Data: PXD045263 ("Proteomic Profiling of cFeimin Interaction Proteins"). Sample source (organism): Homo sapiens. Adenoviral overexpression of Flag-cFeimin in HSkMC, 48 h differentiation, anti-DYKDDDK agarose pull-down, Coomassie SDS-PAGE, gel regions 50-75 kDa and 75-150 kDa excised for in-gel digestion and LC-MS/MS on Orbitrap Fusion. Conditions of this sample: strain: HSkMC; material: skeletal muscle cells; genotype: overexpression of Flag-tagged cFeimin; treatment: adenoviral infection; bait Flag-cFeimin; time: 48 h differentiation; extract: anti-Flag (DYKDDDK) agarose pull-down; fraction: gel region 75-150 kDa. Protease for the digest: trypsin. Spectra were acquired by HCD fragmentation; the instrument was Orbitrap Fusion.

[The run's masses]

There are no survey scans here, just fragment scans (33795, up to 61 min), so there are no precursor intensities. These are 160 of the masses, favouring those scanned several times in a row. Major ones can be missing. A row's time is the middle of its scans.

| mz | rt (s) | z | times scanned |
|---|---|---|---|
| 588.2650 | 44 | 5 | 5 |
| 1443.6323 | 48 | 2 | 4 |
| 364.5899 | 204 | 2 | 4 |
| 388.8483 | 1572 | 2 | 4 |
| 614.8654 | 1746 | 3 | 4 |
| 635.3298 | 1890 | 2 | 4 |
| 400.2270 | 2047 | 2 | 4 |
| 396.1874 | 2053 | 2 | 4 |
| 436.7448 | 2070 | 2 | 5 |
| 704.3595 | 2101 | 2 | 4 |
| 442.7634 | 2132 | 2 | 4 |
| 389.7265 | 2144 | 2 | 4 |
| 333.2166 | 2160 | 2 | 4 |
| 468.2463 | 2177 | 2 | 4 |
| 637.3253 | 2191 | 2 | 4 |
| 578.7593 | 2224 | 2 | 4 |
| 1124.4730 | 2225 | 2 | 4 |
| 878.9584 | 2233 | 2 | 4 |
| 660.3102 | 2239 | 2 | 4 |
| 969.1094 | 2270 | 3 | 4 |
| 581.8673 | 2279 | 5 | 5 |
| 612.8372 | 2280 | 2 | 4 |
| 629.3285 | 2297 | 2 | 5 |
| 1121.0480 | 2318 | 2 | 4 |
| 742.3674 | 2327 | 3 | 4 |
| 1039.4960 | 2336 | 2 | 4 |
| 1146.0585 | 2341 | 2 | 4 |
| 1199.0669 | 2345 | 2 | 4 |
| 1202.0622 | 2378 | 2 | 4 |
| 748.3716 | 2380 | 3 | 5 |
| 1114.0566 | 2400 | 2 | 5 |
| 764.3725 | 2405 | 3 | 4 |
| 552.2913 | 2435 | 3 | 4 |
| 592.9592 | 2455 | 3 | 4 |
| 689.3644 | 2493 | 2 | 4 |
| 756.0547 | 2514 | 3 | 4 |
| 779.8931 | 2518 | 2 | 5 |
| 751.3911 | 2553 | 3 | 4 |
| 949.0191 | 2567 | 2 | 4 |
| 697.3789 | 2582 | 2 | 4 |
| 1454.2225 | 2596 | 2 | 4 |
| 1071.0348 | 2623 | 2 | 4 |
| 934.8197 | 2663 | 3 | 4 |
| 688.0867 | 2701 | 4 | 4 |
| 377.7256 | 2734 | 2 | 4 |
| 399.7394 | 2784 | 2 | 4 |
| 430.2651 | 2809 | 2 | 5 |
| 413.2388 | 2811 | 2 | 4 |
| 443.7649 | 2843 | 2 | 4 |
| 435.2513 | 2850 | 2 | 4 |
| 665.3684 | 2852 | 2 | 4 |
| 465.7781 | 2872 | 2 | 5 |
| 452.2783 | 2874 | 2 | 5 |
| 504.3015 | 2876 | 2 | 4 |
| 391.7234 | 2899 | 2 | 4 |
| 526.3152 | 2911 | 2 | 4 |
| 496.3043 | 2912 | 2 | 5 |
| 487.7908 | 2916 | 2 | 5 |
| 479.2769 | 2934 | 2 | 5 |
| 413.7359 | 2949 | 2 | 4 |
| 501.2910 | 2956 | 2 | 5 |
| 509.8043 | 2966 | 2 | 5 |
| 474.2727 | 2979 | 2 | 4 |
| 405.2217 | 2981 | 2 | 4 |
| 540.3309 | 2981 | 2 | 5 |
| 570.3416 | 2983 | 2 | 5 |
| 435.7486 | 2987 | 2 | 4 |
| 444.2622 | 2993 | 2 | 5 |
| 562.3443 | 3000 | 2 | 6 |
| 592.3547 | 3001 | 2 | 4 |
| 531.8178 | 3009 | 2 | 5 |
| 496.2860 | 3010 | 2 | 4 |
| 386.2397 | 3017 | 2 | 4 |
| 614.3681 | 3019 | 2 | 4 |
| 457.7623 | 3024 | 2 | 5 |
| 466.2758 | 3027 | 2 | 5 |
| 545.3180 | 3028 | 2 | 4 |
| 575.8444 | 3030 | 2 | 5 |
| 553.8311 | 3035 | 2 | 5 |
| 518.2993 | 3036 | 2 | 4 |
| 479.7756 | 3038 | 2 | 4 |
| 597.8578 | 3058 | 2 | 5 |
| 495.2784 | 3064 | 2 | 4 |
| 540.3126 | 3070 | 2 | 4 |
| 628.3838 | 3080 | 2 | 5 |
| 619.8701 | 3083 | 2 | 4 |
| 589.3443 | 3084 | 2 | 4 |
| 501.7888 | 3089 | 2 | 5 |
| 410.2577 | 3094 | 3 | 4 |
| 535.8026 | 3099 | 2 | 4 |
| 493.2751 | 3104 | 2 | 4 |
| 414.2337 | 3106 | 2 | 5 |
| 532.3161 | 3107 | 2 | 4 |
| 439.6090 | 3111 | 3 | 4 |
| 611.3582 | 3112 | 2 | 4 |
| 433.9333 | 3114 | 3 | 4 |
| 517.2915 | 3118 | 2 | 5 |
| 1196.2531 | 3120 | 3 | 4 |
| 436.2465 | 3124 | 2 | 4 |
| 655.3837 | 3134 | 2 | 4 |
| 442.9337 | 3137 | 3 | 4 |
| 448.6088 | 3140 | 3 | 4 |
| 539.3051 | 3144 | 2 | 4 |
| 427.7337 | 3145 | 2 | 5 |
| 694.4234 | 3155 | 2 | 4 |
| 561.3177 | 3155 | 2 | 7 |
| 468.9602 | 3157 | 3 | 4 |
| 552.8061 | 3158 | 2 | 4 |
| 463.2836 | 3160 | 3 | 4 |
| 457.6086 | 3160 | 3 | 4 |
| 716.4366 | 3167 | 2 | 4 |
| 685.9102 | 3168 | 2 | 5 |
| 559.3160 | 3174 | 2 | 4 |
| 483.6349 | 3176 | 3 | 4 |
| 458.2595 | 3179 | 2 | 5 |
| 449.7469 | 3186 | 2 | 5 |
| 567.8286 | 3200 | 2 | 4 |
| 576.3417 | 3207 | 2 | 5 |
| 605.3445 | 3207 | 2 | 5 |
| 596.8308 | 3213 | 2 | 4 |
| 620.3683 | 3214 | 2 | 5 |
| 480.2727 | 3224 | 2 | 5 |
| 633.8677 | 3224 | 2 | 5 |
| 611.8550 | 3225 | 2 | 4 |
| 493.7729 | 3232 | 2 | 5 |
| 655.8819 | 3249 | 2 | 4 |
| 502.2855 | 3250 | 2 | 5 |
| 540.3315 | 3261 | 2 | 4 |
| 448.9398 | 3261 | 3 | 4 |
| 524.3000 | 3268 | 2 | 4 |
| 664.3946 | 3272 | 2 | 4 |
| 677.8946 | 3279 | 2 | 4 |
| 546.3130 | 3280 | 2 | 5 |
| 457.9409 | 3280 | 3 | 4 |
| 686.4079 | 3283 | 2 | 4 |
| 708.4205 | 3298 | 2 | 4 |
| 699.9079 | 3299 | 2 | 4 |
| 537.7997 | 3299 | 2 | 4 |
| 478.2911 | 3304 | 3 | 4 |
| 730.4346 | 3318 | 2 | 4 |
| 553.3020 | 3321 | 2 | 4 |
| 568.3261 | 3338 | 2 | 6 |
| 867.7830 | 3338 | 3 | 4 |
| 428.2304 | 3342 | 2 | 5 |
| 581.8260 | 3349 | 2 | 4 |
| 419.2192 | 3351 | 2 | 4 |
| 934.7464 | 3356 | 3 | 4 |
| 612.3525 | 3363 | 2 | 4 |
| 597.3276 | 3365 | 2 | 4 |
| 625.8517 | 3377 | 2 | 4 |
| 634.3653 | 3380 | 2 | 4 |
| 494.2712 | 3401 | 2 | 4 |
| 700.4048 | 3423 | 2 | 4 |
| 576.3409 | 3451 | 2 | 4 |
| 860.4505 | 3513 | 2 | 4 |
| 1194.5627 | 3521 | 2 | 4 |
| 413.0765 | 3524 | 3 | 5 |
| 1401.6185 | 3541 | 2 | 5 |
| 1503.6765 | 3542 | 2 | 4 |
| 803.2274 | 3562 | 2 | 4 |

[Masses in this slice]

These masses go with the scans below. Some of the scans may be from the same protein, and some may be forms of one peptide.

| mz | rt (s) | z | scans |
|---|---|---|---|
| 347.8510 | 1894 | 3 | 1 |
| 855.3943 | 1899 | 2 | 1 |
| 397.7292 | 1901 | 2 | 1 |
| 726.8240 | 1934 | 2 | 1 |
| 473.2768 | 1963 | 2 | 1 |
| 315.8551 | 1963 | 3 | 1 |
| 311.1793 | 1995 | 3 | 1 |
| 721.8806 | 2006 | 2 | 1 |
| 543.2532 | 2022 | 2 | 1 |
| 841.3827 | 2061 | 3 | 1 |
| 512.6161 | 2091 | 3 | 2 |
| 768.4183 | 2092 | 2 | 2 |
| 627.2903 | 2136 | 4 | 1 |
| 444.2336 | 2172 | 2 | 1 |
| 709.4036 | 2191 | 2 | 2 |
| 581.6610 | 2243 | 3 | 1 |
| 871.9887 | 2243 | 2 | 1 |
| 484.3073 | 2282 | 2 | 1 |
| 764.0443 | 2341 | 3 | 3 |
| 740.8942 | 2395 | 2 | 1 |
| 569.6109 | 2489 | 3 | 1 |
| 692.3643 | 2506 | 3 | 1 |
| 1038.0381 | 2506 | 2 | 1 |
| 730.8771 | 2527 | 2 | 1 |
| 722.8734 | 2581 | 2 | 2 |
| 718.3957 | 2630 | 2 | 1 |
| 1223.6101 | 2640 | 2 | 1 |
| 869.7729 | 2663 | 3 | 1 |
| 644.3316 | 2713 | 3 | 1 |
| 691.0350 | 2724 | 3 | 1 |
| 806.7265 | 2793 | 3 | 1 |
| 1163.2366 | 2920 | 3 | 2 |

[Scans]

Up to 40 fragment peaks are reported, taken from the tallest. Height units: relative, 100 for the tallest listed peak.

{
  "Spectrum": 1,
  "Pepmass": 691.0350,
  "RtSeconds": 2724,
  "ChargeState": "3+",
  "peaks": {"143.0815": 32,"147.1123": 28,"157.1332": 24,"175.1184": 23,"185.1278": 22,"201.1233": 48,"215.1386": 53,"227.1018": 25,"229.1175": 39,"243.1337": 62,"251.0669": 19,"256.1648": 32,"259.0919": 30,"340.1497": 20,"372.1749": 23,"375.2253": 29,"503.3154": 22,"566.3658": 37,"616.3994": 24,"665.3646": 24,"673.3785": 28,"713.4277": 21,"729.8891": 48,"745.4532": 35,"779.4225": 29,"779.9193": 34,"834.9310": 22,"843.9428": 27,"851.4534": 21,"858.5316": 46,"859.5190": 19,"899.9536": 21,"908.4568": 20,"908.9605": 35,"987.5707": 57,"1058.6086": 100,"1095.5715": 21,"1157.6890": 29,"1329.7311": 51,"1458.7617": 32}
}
Proposed sequence: AALEEVEGDVAELELKLDK
Confidence: 99%
Source protein: Arf-GAP with coiled-coil, ANK repeat and PH domain-containing protein 2 (ACAP2, Q15057)
Fragment assignments:
1058.6086	y9
243.1337	int. LE
987.5707	y8
215.1386	int. LE-CO
1329.7311	y12
729.8891	y13(2+)
201.1233	int. EV-CO
858.5316	y7
229.1175	int. EV
908.9605	y16(2+) M+1
745.4532	y6
779.9193	y14(2+) M+1
256.1648	b3
143.0815	b2
1458.7617	y13
259.0919	int. EE
779.4225	y14(2+)
375.2253	y3
1157.6890	y10
147.1123	y1
843.9428	y15(2+)
157.1332	int. AL-CO
616.3994	y5
665.3646	y12(2+)
372.1749	int. LEE
834.9310	y15-H2O(2+)
503.3154	y4
185.1278	int. AL
899.9536	y16-NH3(2+)
908.4568	y16(2+)

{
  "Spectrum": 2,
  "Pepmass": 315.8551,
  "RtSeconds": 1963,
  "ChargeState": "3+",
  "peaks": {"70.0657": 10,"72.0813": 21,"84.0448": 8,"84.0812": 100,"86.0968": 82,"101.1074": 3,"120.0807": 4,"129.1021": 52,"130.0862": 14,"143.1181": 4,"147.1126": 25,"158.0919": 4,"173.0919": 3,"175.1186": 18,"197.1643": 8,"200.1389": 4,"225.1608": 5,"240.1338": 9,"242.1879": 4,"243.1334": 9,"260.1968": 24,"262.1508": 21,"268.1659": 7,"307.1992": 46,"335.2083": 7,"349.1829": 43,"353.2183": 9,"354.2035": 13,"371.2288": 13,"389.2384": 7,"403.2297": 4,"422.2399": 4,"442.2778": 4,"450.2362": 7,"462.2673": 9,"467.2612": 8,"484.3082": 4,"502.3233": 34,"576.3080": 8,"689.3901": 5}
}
Proposed sequence: QKLNLSSR
Confidence: 99%
Source protein: Myosin-10 (MYH10, P35580)
Fragment assignments:
84.0812	imm K-NH3
86.0968	imm L/I
349.1829	y3
262.1508	y2
175.1186	y1
240.1338	b2-NH3
462.2673	y4
353.2183	b3-NH3
467.2612	b4-NH3
576.3080	y5
84.0448	imm Q-NH3
689.3901	y6
120.0807	b2-H2O(2+)
158.0919	y1-NH3
101.1074	imm K

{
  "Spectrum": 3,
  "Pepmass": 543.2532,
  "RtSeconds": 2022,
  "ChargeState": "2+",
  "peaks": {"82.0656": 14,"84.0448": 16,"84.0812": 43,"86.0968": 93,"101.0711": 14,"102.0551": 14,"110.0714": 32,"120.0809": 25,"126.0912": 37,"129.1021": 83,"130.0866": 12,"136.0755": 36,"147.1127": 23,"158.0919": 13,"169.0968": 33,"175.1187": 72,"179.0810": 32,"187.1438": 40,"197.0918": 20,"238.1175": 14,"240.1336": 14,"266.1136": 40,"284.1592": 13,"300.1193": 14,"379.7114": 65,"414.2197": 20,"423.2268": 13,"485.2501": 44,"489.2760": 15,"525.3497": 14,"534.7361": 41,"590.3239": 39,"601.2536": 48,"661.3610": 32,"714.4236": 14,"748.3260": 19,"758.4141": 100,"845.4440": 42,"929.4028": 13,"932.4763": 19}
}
Proposed sequence: REEADFYR
Confidence: 99%
Source protein: Chromodomain-helicase-DNA-binding protein 7 (CHD7, Q9P2D1) (or a close relative)
Fragment assignments:
175.1187	y1
601.2536	b5
485.2501	y3
534.7361	precursor-NH3(2+)
136.0755	imm Y
120.0809	imm F
748.3260	b6
84.0448	imm E-H2O
102.0551	imm E
929.4028	y7
158.0919	y1-NH3

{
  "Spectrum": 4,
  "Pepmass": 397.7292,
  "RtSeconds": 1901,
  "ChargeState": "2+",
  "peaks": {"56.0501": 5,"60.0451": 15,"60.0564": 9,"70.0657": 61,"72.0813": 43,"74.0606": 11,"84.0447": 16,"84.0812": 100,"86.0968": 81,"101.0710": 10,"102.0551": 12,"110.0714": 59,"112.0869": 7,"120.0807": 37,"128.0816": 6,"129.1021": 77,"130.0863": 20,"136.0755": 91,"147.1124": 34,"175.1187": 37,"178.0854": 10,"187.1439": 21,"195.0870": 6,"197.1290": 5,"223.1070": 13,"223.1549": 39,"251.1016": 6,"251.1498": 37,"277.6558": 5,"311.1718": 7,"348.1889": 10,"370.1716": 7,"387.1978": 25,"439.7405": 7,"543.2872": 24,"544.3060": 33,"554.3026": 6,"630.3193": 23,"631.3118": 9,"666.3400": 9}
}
Proposed sequence: HLPVNSK
Confidence: 85%
Source protein: CCAAT/enhancer-binding protein zeta (CEBPZ, Q03701)
Fragment assignments:
84.0812	imm K-NH3
86.0968	imm L/I
129.1021	y1-H2O
70.0657	imm P
110.0714	imm H
72.0813	imm V
223.1549	a2
251.1498	b2
147.1124	y1
544.3060	y5
130.0863	y1-NH3
60.0451	imm S
348.1889	y3
631.3118	b6-NH3
311.1718	int. PVN
197.1290	int. PV

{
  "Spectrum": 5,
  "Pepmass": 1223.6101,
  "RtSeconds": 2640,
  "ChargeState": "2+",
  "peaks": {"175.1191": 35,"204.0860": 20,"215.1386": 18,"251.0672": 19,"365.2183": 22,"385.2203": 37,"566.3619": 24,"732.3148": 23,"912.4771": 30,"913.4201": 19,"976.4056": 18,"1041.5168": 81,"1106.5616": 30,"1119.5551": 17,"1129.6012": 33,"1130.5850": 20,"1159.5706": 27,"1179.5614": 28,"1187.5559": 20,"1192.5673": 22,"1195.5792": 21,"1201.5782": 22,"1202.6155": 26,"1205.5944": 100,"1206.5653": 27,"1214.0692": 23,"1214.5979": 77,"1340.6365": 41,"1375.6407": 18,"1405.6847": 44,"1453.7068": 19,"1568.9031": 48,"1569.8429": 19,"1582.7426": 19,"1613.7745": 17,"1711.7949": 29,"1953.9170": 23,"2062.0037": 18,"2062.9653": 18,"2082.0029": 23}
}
Proposed sequence: RIDTPSLEEPSDLEELEQFAK
Confidence: 90%
Source protein: POU domain, class 2, transcription factor 1 (POU2F1, P14859)
Fragment assignments:
1041.5168	b9
1214.5979	precursor-H2O(2+)
1405.6847	y12
1340.6365	b12
385.2203	b3
912.4771	b8
1106.5616	y9
1711.7949	b15
1953.9170	b17
2082.0029	b18
365.2183	y3
1582.7426	b14
1453.7068	b13
2062.0037	y18

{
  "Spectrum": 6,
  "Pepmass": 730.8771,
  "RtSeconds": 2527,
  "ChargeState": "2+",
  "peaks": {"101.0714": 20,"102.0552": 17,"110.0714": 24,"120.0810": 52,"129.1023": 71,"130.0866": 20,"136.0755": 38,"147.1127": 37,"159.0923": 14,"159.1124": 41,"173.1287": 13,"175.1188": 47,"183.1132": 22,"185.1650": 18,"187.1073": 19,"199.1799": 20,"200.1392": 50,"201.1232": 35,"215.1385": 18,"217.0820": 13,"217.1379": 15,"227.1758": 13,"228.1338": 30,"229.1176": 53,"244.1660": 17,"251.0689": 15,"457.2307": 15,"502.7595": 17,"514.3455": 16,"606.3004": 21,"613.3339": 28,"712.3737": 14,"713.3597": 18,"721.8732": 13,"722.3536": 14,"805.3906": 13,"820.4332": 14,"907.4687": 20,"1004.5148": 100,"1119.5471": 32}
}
Proposed sequence: LDIDPSTITW[+15.9949]QR
Confidence: 70%
Source protein: Monofunctional C1-tetrahydrofolate synthase, mitochondrial (MTHFD1L, Q6UB35), if the peptide is right
Fragment assignments:
1004.5148	y8
229.1176	b2
175.1188	y1
201.1232	a2
1119.5471	y9
606.3004	y4
907.4687	y7
101.0714	imm Q
502.7595	y8(2+)
457.2307	b4
159.0923	imm W
722.3536	precursor-NH3(2+)
820.4332	y6
721.8732	precursor-H2O(2+)

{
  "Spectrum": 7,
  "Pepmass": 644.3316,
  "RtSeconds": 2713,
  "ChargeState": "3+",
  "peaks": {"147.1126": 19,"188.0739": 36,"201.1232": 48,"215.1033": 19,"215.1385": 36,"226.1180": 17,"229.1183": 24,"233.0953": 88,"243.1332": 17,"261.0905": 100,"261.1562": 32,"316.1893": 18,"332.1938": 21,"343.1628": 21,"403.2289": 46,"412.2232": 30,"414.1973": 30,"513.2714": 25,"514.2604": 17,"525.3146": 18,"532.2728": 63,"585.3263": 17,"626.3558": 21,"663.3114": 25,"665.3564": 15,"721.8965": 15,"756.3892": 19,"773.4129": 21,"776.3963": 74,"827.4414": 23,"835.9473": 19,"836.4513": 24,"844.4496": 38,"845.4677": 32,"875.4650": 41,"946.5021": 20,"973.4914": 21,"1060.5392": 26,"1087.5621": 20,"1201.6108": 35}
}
Proposed sequence: MEIDLKDLEAQIEAANK
Confidence: 99%
Source protein: Myosin-10 (MYH10, P35580)
Fragment assignments:
261.0905	b2
233.0953	a2
532.2728	y5
201.1232	int. ID-CO
403.2289	y4
844.4496	y8
215.1385	int. EI-CO
1201.6108	y11
261.1562	y2
414.1973	b7-H2O(2+)
836.4513	y15(2+) M+1
229.1183	int. ID
827.4414	y8-NH3
773.4129	y7
973.4914	y9
332.1938	y3
756.3892	y7-NH3
147.1126	y1
835.9473	y15(2+)
243.1332	int. EI
514.2604	y5-H2O
665.3564	y12(2+)
721.8965	y13(2+)

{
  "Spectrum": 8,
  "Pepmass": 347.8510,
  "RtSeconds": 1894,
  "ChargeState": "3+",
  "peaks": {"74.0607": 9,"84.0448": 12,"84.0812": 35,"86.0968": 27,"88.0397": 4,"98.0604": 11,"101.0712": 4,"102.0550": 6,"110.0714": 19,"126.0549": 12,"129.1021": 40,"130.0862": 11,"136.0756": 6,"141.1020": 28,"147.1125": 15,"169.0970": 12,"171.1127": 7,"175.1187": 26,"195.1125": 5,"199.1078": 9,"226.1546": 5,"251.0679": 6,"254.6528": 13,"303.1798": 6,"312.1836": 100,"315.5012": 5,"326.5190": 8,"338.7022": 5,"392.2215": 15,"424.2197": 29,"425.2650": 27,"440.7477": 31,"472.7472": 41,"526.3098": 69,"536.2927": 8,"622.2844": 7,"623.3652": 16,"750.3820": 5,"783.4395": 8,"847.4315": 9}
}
Proposed sequence: PPPKEQM[+15.9949]AK
Confidence: 99%
Fragment assignments:
472.7472	y8(2+)
129.1021	y1-H2O
84.0812	imm K-NH3
440.7477	y8-CH4SO(2+)
424.2197	y7(2+)
147.1125	y1
392.2215	y7-CH4SO(2+)
84.0448	imm E-H2O
130.0862	y1-NH3
74.0607	y1(2+)
847.4315	y7
783.4395	y7-CH4SO
326.5190	precursor-CH4SO(3+)
622.2844	y5
102.0550	imm E
315.5012	y8(3+)
750.3820	y6
195.1125	b2
101.0712	imm Q

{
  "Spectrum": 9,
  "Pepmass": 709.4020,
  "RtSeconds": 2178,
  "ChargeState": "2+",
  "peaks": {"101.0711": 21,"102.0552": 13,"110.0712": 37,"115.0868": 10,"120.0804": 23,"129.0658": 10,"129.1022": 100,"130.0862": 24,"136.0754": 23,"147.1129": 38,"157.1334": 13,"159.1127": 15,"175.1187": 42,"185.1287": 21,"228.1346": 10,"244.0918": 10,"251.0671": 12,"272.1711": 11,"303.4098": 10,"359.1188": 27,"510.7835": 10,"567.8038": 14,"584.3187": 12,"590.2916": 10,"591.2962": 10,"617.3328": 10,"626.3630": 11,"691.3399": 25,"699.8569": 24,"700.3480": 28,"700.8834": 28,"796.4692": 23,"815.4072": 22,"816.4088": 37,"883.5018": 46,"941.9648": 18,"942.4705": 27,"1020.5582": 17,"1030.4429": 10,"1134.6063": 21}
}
Proposed sequence: ALVNHSGLSAPVPR
Confidence: 99%
Source protein: Chromodomain-helicase-DNA-binding protein 7 (CHD7, Q9P2D1)
Fragment assignments:
883.5018	y9
175.1187	y1
110.0712	imm H
700.8834	precursor-NH3(2+)
796.4692	y8
1134.6063	y11
185.1287	b2
1020.5582	y10
567.8038	y11(2+)
157.1334	a2
272.1711	y2
626.3630	y6
617.3328	y12(2+)
510.7835	y10(2+)

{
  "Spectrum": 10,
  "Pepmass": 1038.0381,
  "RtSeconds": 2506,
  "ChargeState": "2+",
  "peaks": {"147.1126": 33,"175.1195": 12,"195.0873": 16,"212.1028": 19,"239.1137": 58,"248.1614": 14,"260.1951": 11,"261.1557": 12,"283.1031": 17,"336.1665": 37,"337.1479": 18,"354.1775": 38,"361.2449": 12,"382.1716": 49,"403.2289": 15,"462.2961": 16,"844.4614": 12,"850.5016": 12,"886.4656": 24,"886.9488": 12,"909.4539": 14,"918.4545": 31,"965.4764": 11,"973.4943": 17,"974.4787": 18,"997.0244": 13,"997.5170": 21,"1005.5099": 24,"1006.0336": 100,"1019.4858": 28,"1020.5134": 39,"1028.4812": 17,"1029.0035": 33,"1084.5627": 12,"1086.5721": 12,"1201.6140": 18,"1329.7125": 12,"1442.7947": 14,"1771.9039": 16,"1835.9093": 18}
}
Compared with scan 7, this peptide measures about 144.09 Da heavier. Shared peaks include that scan's y1, y2, y4, y8, y9 and y11.
Proposed sequence: KM[+15.9949]EIDLKDLEAQIEAANK
Confidence: 99%
Source protein: Myosin-10 (MYH10, P35580)
Fragment assignments:
1006.0336	precursor-CH4SO(2+)
147.1126	y1
1201.6140	y11
973.4943	y9
403.2289	y4
1442.7947	y13
1086.5721	y10
844.4614	y8
1329.7125	y12
1084.5627	b9-H2O
261.1557	y2
965.4764	y17-NH3(2+)

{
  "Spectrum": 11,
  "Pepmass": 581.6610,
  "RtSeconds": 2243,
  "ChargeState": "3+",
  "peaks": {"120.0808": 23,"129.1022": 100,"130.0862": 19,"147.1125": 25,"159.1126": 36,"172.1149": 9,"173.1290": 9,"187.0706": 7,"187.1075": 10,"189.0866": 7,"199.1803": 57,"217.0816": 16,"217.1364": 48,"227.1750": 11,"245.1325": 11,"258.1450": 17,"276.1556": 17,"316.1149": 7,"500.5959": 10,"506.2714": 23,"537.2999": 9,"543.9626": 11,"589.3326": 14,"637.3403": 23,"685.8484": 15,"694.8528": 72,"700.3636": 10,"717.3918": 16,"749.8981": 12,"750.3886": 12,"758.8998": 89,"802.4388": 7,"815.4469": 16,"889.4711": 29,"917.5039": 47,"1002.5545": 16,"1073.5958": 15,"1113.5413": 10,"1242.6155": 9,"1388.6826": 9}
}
Proposed sequence: LLKDAEALSQRLEEK
Confidence: 99%
Source protein: Myosin-10 (MYH10, P35580)
Fragment assignments:
129.1022	y1-H2O
758.8998	y13(2+)
694.8528	y12(2+)
199.1803	a2
889.4711	y7
147.1125	y1
506.2714	y13(3+)
637.3403	y11(2+)
130.0862	y1-NH3
258.1450	y2-H2O
276.1556	y2
815.4469	y14(2+)
1002.5545	y8
1073.5958	y9
685.8484	y12-H2O(2+)
749.8981	y13-H2O(2+)
750.3886	y13-NH3(2+)
227.1750	b2
543.9626	y14(3+)
537.2999	y9(2+)
187.0706	int. DA
316.1149	int. DAE
802.4388	y6

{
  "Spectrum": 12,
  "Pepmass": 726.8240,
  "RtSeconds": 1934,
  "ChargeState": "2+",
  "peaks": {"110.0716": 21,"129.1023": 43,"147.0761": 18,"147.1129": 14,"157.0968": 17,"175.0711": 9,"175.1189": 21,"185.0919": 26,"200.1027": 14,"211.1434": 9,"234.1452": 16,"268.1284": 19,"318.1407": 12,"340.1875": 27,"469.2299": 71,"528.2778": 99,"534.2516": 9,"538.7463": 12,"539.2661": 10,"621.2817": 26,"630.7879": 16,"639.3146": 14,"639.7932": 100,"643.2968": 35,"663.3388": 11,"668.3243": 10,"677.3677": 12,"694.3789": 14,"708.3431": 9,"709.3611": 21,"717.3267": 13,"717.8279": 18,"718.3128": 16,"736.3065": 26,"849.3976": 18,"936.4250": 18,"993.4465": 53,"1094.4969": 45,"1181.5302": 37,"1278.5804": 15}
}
Proposed sequence: SSPSTGSLDSGNESK
Confidence: 99%
Source protein: Arf-GAP with coiled-coil, ANK repeat and PH domain-containing protein 2 (ACAP2, Q15057)
Fragment assignments:
639.7932	y13(2+)
993.4465	y10
1094.4969	y11
129.1023	y1-H2O
1181.5302	y12
736.3065	y7
621.2817	y6
185.0919	int. SP
717.8279	precursor-H2O(2+)
936.4250	y9
849.3976	y8
147.0761	a2
157.0968	int. SP-CO
718.3128	precursor-NH3(2+)
234.1452	y2
630.7879	y13-H2O(2+)
1278.5804	y13
147.1129	y1
538.7463	y11-H2O(2+)
534.2516	y5
175.0711	b2

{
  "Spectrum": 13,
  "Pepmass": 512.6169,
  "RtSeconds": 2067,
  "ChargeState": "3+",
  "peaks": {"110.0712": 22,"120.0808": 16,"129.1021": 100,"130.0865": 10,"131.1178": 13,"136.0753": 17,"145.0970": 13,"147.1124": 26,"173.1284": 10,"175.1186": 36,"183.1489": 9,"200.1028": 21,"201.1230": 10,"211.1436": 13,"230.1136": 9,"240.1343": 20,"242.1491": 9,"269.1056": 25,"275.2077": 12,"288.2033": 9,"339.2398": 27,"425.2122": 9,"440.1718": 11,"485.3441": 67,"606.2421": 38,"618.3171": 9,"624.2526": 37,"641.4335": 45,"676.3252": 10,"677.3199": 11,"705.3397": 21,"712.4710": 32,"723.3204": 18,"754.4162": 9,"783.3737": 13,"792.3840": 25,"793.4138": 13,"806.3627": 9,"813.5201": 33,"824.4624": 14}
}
Proposed sequence: MHGGGPSVTAGVPLKK
Confidence: 99%
Source protein: Monofunctional C1-tetrahydrofolate synthase, mitochondrial (MTHFD1L, Q6UB35)
Fragment assignments:
129.1021	y1-H2O
485.3441	y4
641.4335	y6
606.2421	b7-H2O
624.2526	b7
813.5201	y8
712.4710	y7
339.2398	int. PLK
147.1124	y1
269.1056	b2
110.0712	imm H
723.3204	b8
211.1436	int. PL
275.2077	y2
440.1718	b5
173.1284	int. VT-CO
201.1230	int. VT
130.0865	y1-NH3
230.1136	int. TAG
806.3627	b9-H2O
183.1489	int. PL-CO

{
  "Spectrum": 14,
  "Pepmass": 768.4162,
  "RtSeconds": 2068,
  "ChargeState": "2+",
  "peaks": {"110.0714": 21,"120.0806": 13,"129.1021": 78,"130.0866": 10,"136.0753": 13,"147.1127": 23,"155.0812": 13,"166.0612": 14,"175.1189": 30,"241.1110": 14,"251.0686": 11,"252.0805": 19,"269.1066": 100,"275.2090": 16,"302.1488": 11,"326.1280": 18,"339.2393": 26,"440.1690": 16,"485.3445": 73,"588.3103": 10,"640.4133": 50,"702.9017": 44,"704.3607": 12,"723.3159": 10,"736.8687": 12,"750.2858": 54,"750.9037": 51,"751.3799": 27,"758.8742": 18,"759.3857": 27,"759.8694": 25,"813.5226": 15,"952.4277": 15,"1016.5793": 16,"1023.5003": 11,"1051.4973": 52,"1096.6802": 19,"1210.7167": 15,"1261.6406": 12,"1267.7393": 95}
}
Same neutral mass as scan 13, at another charge and at about the same time. The peaks in common include that scan's b2, b5, b8, y1, y2, y4 and y8.
Proposed sequence: MHGGGPSVTAGVPLKK
Confidence: 90%
Source protein: Monofunctional C1-tetrahydrofolate synthase, mitochondrial (MTHFD1L, Q6UB35)
Fragment assignments:
269.1066	b2
1267.7393	y14
129.1021	y1-H2O
485.3445	y4
1051.4973	b12
702.9017	y15(2+)
339.2393	int. PLK
147.1127	y1
110.0714	imm H
1096.6802	y11
326.1280	b3
275.2090	y2
440.1690	b5
952.4277	b11
1210.7167	y13
813.5226	y8
241.1110	a2
155.0812	int. GP
1261.6406	b14
1023.5003	a12
723.3159	b8
130.0866	y1-NH3

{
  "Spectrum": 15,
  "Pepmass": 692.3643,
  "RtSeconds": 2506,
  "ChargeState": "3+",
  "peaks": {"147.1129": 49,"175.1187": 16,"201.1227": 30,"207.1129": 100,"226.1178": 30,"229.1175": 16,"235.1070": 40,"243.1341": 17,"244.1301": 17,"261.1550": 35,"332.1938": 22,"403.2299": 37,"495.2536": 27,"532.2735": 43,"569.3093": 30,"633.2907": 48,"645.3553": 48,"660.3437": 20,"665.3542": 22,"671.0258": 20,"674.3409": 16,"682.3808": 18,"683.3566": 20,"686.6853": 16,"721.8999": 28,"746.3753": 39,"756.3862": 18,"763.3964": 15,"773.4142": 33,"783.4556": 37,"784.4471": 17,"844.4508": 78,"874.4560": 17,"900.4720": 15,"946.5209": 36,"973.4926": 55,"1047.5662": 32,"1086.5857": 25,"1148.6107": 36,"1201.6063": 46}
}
Same neutral mass as scan 10, at another charge and at about the same time. The peaks in common include that scan's y1, y2, y4, y8, y9, y10 and y11.
Proposed sequence: KM[+15.9949]EIDLKDLEAQIEAANK
Confidence: 99%
Source protein: Myosin-10 (MYH10, P35580)
Fragment assignments:
844.4508	y8
973.4926	y9
147.1129	y1
633.2907	b5
645.3553	y6
1201.6063	y11
532.2735	y5
746.3753	b6
403.2299	y4
261.1550	y2
773.4142	y7
201.1227	int. ID-CO
721.8999	y13(2+)
495.2536	b8(2+)
1086.5857	y10
332.1938	y3
665.3542	y12(2+)
671.0258	precursor-CH4SO(3+)
682.3808	b6-CH4SO
756.3862	y7-NH3
243.1341	int. EI
244.1301	y2-NH3
686.6853	precursor-NH3(3+)
229.1175	int. ID
763.3964	b13-H2O(2+)
900.4720	y16(2+)

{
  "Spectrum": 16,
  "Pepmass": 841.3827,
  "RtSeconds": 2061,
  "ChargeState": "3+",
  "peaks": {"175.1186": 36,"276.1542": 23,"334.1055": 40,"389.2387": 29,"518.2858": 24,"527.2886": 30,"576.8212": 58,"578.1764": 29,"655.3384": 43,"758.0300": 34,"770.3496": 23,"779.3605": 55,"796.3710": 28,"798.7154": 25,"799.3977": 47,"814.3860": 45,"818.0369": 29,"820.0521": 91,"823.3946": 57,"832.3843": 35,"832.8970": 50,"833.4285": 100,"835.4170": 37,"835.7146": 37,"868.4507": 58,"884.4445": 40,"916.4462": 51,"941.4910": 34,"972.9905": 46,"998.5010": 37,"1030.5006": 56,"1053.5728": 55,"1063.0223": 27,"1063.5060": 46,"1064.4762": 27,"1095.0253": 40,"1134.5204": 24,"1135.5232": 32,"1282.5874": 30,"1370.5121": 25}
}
Proposed sequence: ADM[+15.9949]EDLM[+15.9949]SSKDDVGKNVHELEK
Confidence: 99%
Source protein: Myosin-10 (MYH10, P35580)
Fragment assignments:
820.0521	precursor-CH4SO(3+)
576.8212	y10(2+)
868.4507	y7
1030.5006	y18(2+)
1053.5728	y9
779.3605	y20(3+)
916.4462	y16(2+)
799.3977	y14(2+)
972.9905	y17(2+)
655.3384	y5
1095.0253	y19(2+)
884.4445	y16-CH4SO(2+)
334.1055	b3
835.7146	precursor-NH3(3+)
998.5010	y18-CH4SO(2+)
527.2886	y9(2+)
389.2387	y3
578.1764	b5
1063.0223	y19-CH4SO(2+)
1370.5121	b12
518.2858	y4
276.1542	y2

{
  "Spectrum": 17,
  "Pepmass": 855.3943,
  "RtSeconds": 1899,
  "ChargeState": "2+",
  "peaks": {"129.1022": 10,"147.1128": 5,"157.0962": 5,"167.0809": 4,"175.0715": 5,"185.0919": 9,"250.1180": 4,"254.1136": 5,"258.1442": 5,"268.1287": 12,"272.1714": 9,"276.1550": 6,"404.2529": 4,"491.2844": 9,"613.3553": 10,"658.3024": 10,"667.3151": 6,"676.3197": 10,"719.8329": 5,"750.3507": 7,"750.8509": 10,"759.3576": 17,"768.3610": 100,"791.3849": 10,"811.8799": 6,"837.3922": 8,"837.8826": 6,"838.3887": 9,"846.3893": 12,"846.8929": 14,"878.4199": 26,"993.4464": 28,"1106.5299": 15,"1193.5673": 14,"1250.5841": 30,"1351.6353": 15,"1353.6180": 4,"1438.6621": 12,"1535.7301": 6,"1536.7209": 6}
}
Against scan 12, the neutral mass is about 257.14 Da heavier. The peaks in common include scan 12's b2 and y1. Shifted by that mass: that scan's y2 to 491.2844 (y4 here), y5 to 791.3849 (y7 here), y6 to 878.4199 (y8 here), y7 to 993.4464 (y9 here), y8 to 1106.5299 (y10 here).
Proposed sequence: SSPSTGSLDSGNESKEK
Confidence: 99%
Source protein: Arf-GAP with coiled-coil, ANK repeat and PH domain-containing protein 2 (ACAP2, Q15057)
Fragment assignments:
768.3610	y15(2+)
1250.5841	y12
993.4464	y9
878.4199	y8
759.3576	y15-H2O(2+)
1106.5299	y10
1351.6353	y13
1193.5673	y11
846.8929	precursor-H2O(2+) M+1
1438.6621	y14
846.3893	precursor-H2O(2+)
129.1022	y1-H2O
791.3849	y7
676.3197	y13(2+)
491.2844	y4
185.0919	int. SP
1536.7209	y15 M+1
276.1550	y2
667.3151	y13-H2O(2+)
811.8799	y16(2+)
1535.7301	y15
258.1442	y2-H2O
254.1136	b3-H2O
719.8329	y14(2+)
157.0962	int. SP-CO
175.0715	b2
147.1128	y1
167.0809	int. SP-H2O
404.2529	y3

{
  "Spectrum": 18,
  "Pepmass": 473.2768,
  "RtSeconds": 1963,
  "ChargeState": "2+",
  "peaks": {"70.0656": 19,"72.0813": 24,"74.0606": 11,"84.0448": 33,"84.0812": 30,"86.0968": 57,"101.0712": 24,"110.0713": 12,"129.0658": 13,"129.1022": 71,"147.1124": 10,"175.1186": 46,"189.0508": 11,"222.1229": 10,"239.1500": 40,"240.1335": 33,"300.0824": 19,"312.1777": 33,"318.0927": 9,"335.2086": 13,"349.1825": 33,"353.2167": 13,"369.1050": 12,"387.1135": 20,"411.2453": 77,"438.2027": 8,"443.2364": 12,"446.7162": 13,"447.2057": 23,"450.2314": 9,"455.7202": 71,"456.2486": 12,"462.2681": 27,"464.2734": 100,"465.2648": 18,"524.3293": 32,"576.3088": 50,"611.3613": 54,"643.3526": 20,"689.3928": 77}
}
The same neutral mass as scan 2, at another charge and at about the same time. The peaks in common include that scan's y1, y3, y4, y5 and y6.
Proposed sequence: QKLNLSSR
Confidence: 99%
Source protein: Myosin-10 (MYH10, P35580)
Fragment assignments:
464.2734	precursor-H2O(2+)
689.3928	y6
86.0968	imm L/I
576.3088	y5
175.1186	y1
239.1500	b2-H2O
349.1825	y3
240.1335	b2-NH3
84.0448	imm Q-NH3
84.0812	imm K-NH3
462.2681	y4
101.0712	a1
353.2167	b3-NH3

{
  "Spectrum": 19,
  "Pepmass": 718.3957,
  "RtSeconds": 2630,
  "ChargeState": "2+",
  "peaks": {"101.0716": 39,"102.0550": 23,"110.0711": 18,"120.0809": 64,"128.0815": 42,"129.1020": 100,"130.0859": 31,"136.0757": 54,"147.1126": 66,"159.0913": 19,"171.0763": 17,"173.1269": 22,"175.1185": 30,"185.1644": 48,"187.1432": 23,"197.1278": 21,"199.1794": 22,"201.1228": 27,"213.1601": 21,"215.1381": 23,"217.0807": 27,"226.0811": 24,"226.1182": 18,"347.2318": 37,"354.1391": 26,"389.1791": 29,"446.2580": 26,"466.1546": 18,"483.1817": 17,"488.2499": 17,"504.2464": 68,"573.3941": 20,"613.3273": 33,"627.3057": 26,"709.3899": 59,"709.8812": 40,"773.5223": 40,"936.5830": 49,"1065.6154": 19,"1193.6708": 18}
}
Proposed sequence: QNQEYSLLLSIK
Confidence: 99%
Source protein: Keratin, type I cytoskeletal 9 (KRT9, P35527) (or a close relative), a common contaminant
Fragment assignments:
129.1020	y1-H2O
147.1126	y1
709.3899	precursor-H2O(2+)
136.0757	imm Y
936.5830	y8
773.5223	y7
709.8812	precursor-NH3(2+)
101.0716	a1
347.2318	y3
130.0859	y1-NH3
201.1228	int. SL
354.1391	b3-NH3
226.0811	b2-NH3
102.0550	imm E
173.1269	int. SL-CO
573.3941	y5
1065.6154	y9
1193.6708	y10
483.1817	b4-NH3

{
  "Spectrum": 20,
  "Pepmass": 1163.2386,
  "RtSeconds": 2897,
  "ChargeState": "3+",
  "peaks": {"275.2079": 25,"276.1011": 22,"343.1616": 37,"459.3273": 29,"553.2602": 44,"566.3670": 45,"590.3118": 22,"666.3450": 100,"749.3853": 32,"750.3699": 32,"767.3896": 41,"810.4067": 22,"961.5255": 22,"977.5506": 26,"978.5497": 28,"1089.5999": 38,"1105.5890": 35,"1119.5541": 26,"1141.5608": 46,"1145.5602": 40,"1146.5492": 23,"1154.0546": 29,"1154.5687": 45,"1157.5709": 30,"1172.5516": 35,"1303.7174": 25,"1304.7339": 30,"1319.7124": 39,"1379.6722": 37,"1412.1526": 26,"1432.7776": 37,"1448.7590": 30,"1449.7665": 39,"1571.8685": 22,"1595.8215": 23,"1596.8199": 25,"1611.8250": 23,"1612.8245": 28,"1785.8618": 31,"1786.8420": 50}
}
Proposed sequence: QVLDNLTMEKSDLEMQYETLQEELM[+15.9949]ALKK picked at isotope +1
Confidence: 55%
Close rivals: QVLDN[+0.9840]LTMEKSDLEMQYETLQEELM[+15.9949]ALKK, 10%; QVLDNLTMEKSDLEMQ[+0.9840]YETLQEELM[+15.9949]ALKK, 5%; QVLDNLTMEKSDLEM[+15.9949]Q[+0.9840]YETLQEELMALKK, 5%
Source protein: Keratin, type I cytoskeletal 9 (KRT9, P35527) (or a close relative), a common contaminant, if the peptide is right
Fragment assignments under the best match:
666.3450	b6-NH3
1154.5687	b10-H2O
553.2602	b5-NH3
767.3896	b7-NH3
1319.7124	y11
1449.7665	y12 M+1
343.1616	int. LDN
1105.5890	y9
1448.7590	y12
459.3273	y4
1612.8245	y13 M+1
275.2079	y2
1611.8250	y13

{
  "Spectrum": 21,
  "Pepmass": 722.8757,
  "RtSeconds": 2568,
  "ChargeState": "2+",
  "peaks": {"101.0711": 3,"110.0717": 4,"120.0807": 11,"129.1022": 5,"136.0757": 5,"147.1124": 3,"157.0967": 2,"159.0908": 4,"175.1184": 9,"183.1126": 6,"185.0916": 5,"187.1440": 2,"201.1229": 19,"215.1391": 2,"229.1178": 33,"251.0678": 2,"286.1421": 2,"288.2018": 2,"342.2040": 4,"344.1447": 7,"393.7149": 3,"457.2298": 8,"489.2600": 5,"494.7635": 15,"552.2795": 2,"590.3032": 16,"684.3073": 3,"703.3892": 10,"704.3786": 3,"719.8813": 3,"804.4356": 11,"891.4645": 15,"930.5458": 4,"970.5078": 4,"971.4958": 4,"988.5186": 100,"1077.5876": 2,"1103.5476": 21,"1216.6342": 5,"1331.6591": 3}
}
Proposed sequence: LDIDPSTITWQR
Confidence: 99%
Source protein: Monofunctional C1-tetrahydrofolate synthase, mitochondrial (MTHFD1L, Q6UB35)
Fragment assignments:
988.5186	y8
229.1178	b2
1103.5476	y9
201.1229	a2
590.3032	y4
891.4645	y7
494.7635	y8(2+)
804.4356	y6
703.3892	y5
175.1184	y1
457.2298	b4
344.1447	int. DID
1216.6342	y10
489.2600	y3
185.0916	int. PS
971.4958	y8-NH3
970.5078	y8-H2O
159.0908	imm W
342.2040	b3
1331.6591	y11
393.7149	y6-H2O(2+)
101.0711	imm Q
215.1391	int. TI
286.1421	int. PST
552.2795	y9(2+)
187.1440	int. TI-CO
157.0967	int. PS-CO

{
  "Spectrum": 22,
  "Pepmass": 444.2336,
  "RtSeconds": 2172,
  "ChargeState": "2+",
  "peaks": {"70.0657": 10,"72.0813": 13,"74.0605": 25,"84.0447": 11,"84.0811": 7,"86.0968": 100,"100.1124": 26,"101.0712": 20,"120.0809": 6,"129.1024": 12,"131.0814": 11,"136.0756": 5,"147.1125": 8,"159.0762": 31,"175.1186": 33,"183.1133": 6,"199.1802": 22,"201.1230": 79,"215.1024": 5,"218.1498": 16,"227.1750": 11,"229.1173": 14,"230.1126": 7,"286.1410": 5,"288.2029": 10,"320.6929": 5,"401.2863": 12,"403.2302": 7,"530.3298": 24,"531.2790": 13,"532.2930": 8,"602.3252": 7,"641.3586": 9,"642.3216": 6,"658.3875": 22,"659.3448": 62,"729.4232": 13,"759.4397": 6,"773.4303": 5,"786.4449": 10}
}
Proposed sequence: DLGAQLDR
Confidence: 99%
Source protein: Arf-GAP with coiled-coil, ANK repeat and PH domain-containing protein 2 (ACAP2, Q15057)
Fragment assignments:
86.0968	imm L/I
201.1230	a2
659.3448	y6
175.1186	y1
101.0712	imm Q
229.1173	b2
531.2790	y4
84.0447	imm Q-NH3
602.3252	y5
403.2302	y3
642.3216	y6-NH3
286.1410	b3
Probable co-eluting peptide: TGAQELLR/2 at m/z 444.25, with b2 159.0762, b3 230.1126, y2 288.2029, y3 401.2863, y4 530.3298, y5 658.3875, y6 729.4232, y7 786.4449

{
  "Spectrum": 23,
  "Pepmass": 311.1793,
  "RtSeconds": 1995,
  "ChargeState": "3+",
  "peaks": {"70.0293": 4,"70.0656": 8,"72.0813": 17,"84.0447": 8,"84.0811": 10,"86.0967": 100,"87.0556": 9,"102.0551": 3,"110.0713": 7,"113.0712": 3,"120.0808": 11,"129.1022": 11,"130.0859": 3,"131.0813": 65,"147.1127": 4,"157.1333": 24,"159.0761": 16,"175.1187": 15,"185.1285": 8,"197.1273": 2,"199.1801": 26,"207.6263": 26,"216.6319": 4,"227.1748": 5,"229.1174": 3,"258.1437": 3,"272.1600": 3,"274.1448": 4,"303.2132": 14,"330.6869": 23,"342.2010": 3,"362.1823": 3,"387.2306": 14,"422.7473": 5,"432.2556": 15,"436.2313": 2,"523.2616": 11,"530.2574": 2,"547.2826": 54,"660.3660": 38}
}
Proposed sequence: SALLDEKR
Confidence: 99%
Source protein: Myosin-10 (MYH10, P35580)
Fragment assignments:
86.0967	imm L/I
131.0813	a2
547.2826	y4
660.3660	y5
199.1801	int. LL-CO
207.6263	y3-H2O(2+)
157.1333	int. AL-CO
330.6869	y5(2+)
159.0761	b2
432.2556	y3
175.1187	y1
387.2306	y6(2+)
303.2132	y2
84.0811	imm K-NH3
84.0447	imm E-H2O
185.1285	int. AL
227.1748	int. LL
422.7473	y7(2+)
274.1448	y4(2+)
216.6319	y3(2+)
102.0551	imm E
272.1600	b3
229.1174	int. LD
342.2010	int. LLD
258.1437	int. EK
530.2574	y4-NH3

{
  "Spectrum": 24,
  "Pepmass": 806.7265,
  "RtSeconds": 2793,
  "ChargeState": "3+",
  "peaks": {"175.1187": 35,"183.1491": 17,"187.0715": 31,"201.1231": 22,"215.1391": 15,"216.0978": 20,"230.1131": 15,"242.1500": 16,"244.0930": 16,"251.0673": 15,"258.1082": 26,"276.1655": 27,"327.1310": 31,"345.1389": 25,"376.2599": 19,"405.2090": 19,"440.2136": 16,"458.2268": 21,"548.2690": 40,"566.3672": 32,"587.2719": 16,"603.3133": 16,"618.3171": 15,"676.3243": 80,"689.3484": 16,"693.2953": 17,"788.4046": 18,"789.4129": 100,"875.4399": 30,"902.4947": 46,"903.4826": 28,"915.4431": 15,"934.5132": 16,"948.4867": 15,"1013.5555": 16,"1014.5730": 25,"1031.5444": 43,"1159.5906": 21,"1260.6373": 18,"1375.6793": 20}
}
Proposed sequence: DAASLESQLQDTQELLQE[+14.0157]ETR
Confidence: 85%
Source protein: Myosin-10 (MYH10, P35580)
Fragment assignments:
789.4129	y6
676.3243	y5
902.4947	y7
1031.5444	y8
548.2690	y4
175.1187	y1
327.1310	b4-H2O
187.0715	b2
276.1655	y2
258.1082	b3
345.1389	b4
201.1231	int. SL
458.2268	b5
1159.5906	y9
216.0978	int. SQ
1375.6793	y11
405.2090	y3
1260.6373	y10
242.1500	int. QL
244.0930	int. QD
587.2719	b6
440.2136	b5-H2O
230.1131	a3
915.4431	b9

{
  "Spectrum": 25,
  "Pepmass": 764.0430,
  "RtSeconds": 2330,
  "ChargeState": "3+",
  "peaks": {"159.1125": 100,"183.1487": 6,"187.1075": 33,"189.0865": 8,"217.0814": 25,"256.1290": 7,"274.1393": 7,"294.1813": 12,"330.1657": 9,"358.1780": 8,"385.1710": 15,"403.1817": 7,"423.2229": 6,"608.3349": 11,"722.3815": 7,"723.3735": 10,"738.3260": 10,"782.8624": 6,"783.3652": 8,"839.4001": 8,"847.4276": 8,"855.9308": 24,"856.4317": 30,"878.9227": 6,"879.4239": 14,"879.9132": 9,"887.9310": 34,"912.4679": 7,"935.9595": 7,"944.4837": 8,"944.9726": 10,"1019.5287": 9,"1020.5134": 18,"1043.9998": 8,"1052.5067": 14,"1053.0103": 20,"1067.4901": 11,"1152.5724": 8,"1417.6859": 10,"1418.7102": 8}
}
Proposed sequence: SVSELPIM[+15.9949]HQDW[+15.9949]LNGKEFK
Confidence: 70%
Fragment assignments:
159.1125	a2
887.9310	y14(2+)
187.1075	b2
856.4317	y14-CH4SO(2+) M+1
217.0814	int. SE
855.9308	y14-CH4SO(2+)
1053.0103	y17(2+) M+1
1020.5134	y8-NH3
385.1710	b4-H2O
1052.5067	y17(2+)
879.4239	y14-NH3(2+)
294.1813	y2
608.3349	y5
1417.6859	y11
738.3260	int. PIM[+15.9949]HQD
330.1657	int. SEL
1019.5287	y8-H2O
1152.5724	y9
189.0865	int. SE-CO
358.1780	int. PIM[+15.9949]
839.4001	y13(2+)
783.3652	y12(2+) M+1
1043.9998	y17-NH3(2+)
722.3815	y6
403.1817	b4
256.1290	b3-H2O
274.1393	b3
935.9595	y15-NH3(2+)
423.2229	y3
878.9227	y14-H2O(2+)
782.8624	y12(2+)

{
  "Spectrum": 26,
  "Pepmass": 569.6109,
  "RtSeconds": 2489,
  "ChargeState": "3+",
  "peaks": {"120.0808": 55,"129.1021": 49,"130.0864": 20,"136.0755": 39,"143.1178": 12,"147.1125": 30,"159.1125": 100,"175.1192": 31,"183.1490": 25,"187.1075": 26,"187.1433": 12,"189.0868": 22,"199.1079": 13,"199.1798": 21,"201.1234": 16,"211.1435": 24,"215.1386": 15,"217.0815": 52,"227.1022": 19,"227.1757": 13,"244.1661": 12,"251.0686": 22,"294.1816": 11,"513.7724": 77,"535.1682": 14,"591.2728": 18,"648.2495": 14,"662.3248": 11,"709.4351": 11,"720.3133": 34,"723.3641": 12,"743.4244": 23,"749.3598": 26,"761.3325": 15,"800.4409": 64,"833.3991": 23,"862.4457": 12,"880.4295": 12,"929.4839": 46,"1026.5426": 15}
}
Proposed sequence: M[+15.9949]EEEILLLEDQNSK
Confidence: 99%
Source protein: Myosin-10 (MYH10, P35580)
Fragment assignments:
129.1021	y1-H2O
720.3133	y6
147.1125	y1
833.3991	y7
130.0864	y1-NH3
591.2728	y5
761.3325	b6
648.2495	b5
535.1682	b4

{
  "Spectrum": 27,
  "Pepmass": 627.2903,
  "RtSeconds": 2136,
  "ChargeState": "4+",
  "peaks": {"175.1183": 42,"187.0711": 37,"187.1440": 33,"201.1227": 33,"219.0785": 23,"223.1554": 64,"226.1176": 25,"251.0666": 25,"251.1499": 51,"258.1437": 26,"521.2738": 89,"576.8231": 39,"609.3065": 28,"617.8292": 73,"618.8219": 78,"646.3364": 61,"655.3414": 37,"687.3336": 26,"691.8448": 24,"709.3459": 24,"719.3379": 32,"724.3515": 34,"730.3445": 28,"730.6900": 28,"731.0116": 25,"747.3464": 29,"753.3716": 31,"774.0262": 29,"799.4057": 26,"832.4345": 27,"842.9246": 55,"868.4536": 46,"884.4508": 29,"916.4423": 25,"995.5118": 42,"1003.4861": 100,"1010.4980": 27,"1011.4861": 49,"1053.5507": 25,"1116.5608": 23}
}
Relative to scan 16, this peptide measures about 15.99 Da lighter. Recurring here: that scan's y5, y7, y9, y10(2+), y14(2+) and y16(2+). Shifted by that mass, divided by the ion's charge: that scan's y20(3+) to 774.0262.
Proposed sequence: ADMEDLM[+15.9949]SSKDDVGKNVHELEK
Confidence: 95%
Close rivals: ADM[+15.9949]EDLMSSKDDVGKNVHELEK, 5%
Same sequence; the site is what is uncertain.
Source protein: Myosin-10 (MYH10, P35580)
Fragment assignments under the best match:
842.9246	y15(2+)
868.4536	y7
576.8231	y10(2+)
187.0711	b2
655.3414	y5
774.0262	y20(3+)
730.3445	y19(3+)
258.1437	y2-H2O
687.3336	y18(3+)
799.4057	y14(2+)
916.4423	y16(2+)
1053.5507	y9
691.8448	y12(2+)

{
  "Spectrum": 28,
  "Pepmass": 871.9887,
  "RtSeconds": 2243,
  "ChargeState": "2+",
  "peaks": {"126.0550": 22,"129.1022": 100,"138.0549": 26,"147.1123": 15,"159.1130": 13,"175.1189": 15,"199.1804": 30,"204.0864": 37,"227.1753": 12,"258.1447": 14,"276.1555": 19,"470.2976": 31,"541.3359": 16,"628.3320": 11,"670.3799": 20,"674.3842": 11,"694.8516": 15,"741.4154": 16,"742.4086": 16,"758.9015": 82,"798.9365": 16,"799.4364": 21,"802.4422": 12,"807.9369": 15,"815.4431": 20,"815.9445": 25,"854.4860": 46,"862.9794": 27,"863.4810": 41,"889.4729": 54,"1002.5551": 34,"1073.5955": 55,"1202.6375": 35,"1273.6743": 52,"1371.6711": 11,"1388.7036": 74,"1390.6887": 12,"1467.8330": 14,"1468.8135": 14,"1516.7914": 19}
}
The same neutral mass as scan 11, at another charge and at about the same time. The peaks in common include that scan's y2, y6, y7, y8, y9, y12(2+), y13(2+) and y14(2+).
Proposed sequence: LLKDAEALSQRLEEK
Confidence: 99%
Source protein: Myosin-10 (MYH10, P35580)
Fragment assignments:
129.1022	y1-H2O
758.9015	y13(2+)
1388.7036	y12
1073.5955	y9
889.4729	y7
1273.6743	y11
863.4810	precursor-NH3(2+)
1202.6375	y10
1002.5551	y8
470.2976	b4
199.1804	a2
862.9794	precursor-H2O(2+)
815.9445	y14(2+) M+1
799.4364	b14(2+) M+1
815.4431	y14(2+)
670.3799	b6
276.1555	y2
1516.7914	y13
541.3359	b5
741.4154	b7
798.9365	b14(2+)
147.1123	y1
694.8516	y12(2+)
258.1447	y2-H2O
802.4422	y6
227.1753	b2
1371.6711	y12-NH3
674.3842	y5
628.3320	y11-H2O(2+)

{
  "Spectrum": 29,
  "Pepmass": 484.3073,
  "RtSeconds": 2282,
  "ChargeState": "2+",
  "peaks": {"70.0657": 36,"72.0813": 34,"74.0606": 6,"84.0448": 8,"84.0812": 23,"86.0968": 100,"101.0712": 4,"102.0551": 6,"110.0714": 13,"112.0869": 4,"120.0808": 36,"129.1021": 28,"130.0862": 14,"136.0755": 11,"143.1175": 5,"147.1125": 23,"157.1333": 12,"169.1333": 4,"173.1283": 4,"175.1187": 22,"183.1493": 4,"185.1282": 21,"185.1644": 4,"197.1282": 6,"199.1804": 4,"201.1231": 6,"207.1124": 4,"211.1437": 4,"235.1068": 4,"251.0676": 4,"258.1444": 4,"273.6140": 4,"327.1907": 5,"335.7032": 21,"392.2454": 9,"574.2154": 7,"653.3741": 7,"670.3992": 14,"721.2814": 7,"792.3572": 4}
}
Proposed sequence: ALLPELRR
Confidence: 90%
Source protein: DnaJ homolog subfamily C member 10 (DNAJC10, Q8IXB1)
Fragment assignments:
86.0968	imm L/I
70.0657	imm P
175.1187	y1
185.1282	b2
335.7032	y5(2+)
670.3992	y5
157.1333	a2
392.2454	y6(2+)
84.0448	imm E-H2O
653.3741	y5-NH3
102.0551	imm E
327.1907	y5-NH3(2+)
211.1437	int. LP
112.0869	imm R-NH3
183.1493	int. LP-CO

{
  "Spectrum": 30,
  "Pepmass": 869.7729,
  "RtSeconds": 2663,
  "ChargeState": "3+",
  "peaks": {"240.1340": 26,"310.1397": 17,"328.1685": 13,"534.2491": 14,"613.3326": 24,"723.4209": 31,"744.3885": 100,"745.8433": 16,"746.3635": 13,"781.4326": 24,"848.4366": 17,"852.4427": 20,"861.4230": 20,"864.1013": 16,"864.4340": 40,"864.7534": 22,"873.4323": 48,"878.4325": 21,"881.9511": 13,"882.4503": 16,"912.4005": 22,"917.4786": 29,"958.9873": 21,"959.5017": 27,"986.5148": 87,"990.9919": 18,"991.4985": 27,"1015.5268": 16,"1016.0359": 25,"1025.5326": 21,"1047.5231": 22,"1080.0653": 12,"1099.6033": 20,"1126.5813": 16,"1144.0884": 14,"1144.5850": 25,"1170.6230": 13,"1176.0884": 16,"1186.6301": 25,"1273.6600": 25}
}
Proposed sequence: MPVKPDDEPPDLSSIIEPITEER
Confidence: 90%
Source protein: Chromodomain-helicase-DNA-binding protein 7 (CHD7, Q9P2D1)
Fragment assignments:
744.3885	y6
986.5148	y8
873.4323	y7
864.4340	precursor-NH3(3+) M+1
1186.6301	y10
1273.6600	y11
912.4005	b8
1099.6033	y9
310.1397	int. PPD
848.4366	y15(2+)
745.8433	b14-H2O(2+)
864.1013	precursor-NH3(3+)
534.2491	y4
328.1685	b3

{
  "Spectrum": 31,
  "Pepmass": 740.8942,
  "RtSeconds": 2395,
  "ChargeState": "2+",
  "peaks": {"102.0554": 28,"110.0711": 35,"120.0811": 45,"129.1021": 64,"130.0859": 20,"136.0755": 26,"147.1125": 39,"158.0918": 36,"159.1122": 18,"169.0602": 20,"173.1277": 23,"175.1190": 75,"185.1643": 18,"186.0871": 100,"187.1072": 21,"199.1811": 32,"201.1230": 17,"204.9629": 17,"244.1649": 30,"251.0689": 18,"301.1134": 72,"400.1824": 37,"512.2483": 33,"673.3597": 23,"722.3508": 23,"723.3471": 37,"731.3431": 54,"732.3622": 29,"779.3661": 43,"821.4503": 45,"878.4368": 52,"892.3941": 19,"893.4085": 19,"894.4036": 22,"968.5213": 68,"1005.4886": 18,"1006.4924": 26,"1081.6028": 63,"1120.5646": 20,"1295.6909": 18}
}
Proposed sequence: NADVLFSSFQKPK
Confidence: 99%
Source protein: Chromodomain-helicase-DNA-binding protein 7 (CHD7, Q9P2D1)
Fragment assignments:
186.0871	b2
301.1134	b3
968.5213	y8
129.1021	y1-H2O
1081.6028	y9
120.0811	imm F
821.4503	y7
147.1125	y1
400.1824	b4
158.0918	a2
244.1649	y2
169.0602	b2-NH3
130.0859	y1-NH3
1295.6909	y11

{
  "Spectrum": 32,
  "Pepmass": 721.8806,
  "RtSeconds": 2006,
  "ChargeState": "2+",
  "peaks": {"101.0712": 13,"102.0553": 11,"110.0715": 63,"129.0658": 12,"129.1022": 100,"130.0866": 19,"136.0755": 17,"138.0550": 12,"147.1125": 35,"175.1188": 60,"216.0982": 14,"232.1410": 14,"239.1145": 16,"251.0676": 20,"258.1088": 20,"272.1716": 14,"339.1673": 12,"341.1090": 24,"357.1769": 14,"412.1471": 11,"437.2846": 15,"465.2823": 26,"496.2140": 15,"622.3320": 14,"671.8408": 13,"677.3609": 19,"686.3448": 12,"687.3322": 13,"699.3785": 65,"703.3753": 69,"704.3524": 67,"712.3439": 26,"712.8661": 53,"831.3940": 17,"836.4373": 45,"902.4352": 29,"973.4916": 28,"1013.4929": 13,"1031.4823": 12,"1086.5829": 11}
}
Proposed sequence: EQVLHHPQLGER
Confidence: 99%
Source protein: Chromodomain-helicase-DNA-binding protein 7 (CHD7, Q9P2D1)
Fragment assignments:
699.3785	y6
110.0715	imm H
175.1188	y1
712.8661	precursor-H2O(2+)
836.4373	y7
973.4916	y8
258.1088	b2
357.1769	b3
101.0712	imm Q
339.1673	b3-H2O
1086.5829	y9
102.0553	a1

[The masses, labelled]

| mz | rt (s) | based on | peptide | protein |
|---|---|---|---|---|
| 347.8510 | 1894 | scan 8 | PPPKEQM[+15.9949]AK | - |
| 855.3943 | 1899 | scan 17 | SSPSTGSLDSGNESKEK | ACAP2 |
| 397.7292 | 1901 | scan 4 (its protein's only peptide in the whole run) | HLPVNSK | CEBPZ (rests on one peptide) |
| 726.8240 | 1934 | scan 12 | SSPSTGSLDSGNESK | ACAP2 |
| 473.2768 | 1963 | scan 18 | QKLNLSSR | MYH10 |
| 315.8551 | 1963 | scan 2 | QKLNLSSR | MYH10 |
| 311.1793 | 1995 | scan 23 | SALLDEKR | MYH10 |
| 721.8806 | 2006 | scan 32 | EQVLHHPQLGER | CHD7 |
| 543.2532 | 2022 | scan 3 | REEADFYR | CHD7 (or a close relative) |
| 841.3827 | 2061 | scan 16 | ADM[+15.9949]EDLM[+15.9949]SSKDDVGKNVHELEK | MYH10 |
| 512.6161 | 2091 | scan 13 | MHGGGPSVTAGVPLKK | MTHFD1L |
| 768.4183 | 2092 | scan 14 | MHGGGPSVTAGVPLKK | MTHFD1L |
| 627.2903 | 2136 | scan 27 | ADMEDLM[+15.9949]SSKDDVGKNVHELEK (site uncertain) | MYH10 |
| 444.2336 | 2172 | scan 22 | DLGAQLDR | ACAP2 |
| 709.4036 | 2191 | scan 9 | ALVNHSGLSAPVPR | CHD7 |
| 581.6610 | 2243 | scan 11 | LLKDAEALSQRLEEK | MYH10 |
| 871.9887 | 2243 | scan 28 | LLKDAEALSQRLEEK | MYH10 |
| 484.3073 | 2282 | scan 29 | ALLPELRR | DNAJC10 |
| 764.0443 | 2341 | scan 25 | SVSELPIM[+15.9949]HQDW[+15.9949]LNGKEFK (uncertain) | - |
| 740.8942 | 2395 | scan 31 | NADVLFSSFQKPK | CHD7 |
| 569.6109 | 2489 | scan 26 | M[+15.9949]EEEILLLEDQNSK | MYH10 |
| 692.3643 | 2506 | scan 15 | KM[+15.9949]EIDLKDLEAQIEAANK | MYH10 |
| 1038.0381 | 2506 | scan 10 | KM[+15.9949]EIDLKDLEAQIEAANK | MYH10 |
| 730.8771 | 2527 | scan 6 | LDIDPSTITW[+15.9949]QR (uncertain) | MTHFD1L, if the peptide is right |
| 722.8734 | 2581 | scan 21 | LDIDPSTITWQR | MTHFD1L |
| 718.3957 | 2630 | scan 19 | QNQEYSLLLSIK | KRT9 (or a close relative), a contaminant |
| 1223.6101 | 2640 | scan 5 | RIDTPSLEEPSDLEELEQFAK | POU2F1 |
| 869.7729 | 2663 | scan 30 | MPVKPDDEPPDLSSIIEPITEER | CHD7 |
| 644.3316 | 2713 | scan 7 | MEIDLKDLEAQIEAANK | MYH10 |
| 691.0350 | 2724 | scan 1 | AALEEVEGDVAELELKLDK | ACAP2 |
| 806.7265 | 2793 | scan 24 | DAASLESQLQDTQELLQE[+14.0157]ETR | MYH10 |
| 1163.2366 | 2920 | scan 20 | QVLDNLTMEKSDLEMQYETLQEELM[+15.9949]ALKK picked at isotope +1 (uncertain) | KRT9 (or a close relative), a contaminant, if the peptide is right |

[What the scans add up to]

- Scans 1, 12, 17 and 22: 4 peptides of Arf-GAP with coiled-coil, ANK repeat and PH domain-containing protein 2 (ACAP2, Q15057). These scans cover residues 19-37, 219-226 and 378-394 of its 778 residues.
- Scans 2, 7, 10, 11, 15, 16, 18, 23, 24, 26, 27 and 28: 8 peptides of Myosin-10 (MYH10, P35580). These scans cover residues 983-996, 1309-1337, 1397-1411, 1511-1532, 1621-1638 and 1725-1732 of its 1976 residues.
- Scans 3, 9, 30, 31 and 32: 5 peptides of Chromodomain-helicase-DNA-binding protein 7 (CHD7, Q9P2D1). These scans cover residues 1678-1691, 1969-1976, 2028-2050, 2066-2077 and 2612-2624 of its 2997 residues. 1 of the peptides could also come from a close relative.
- Scans 13, 14 and 21: 2 peptides of Monofunctional C1-tetrahydrofolate synthase, mitochondrial (MTHFD1L, Q6UB35). These scans cover residues 564-575 and 749-764 of its 978 residues. Scan 6 may belong here too.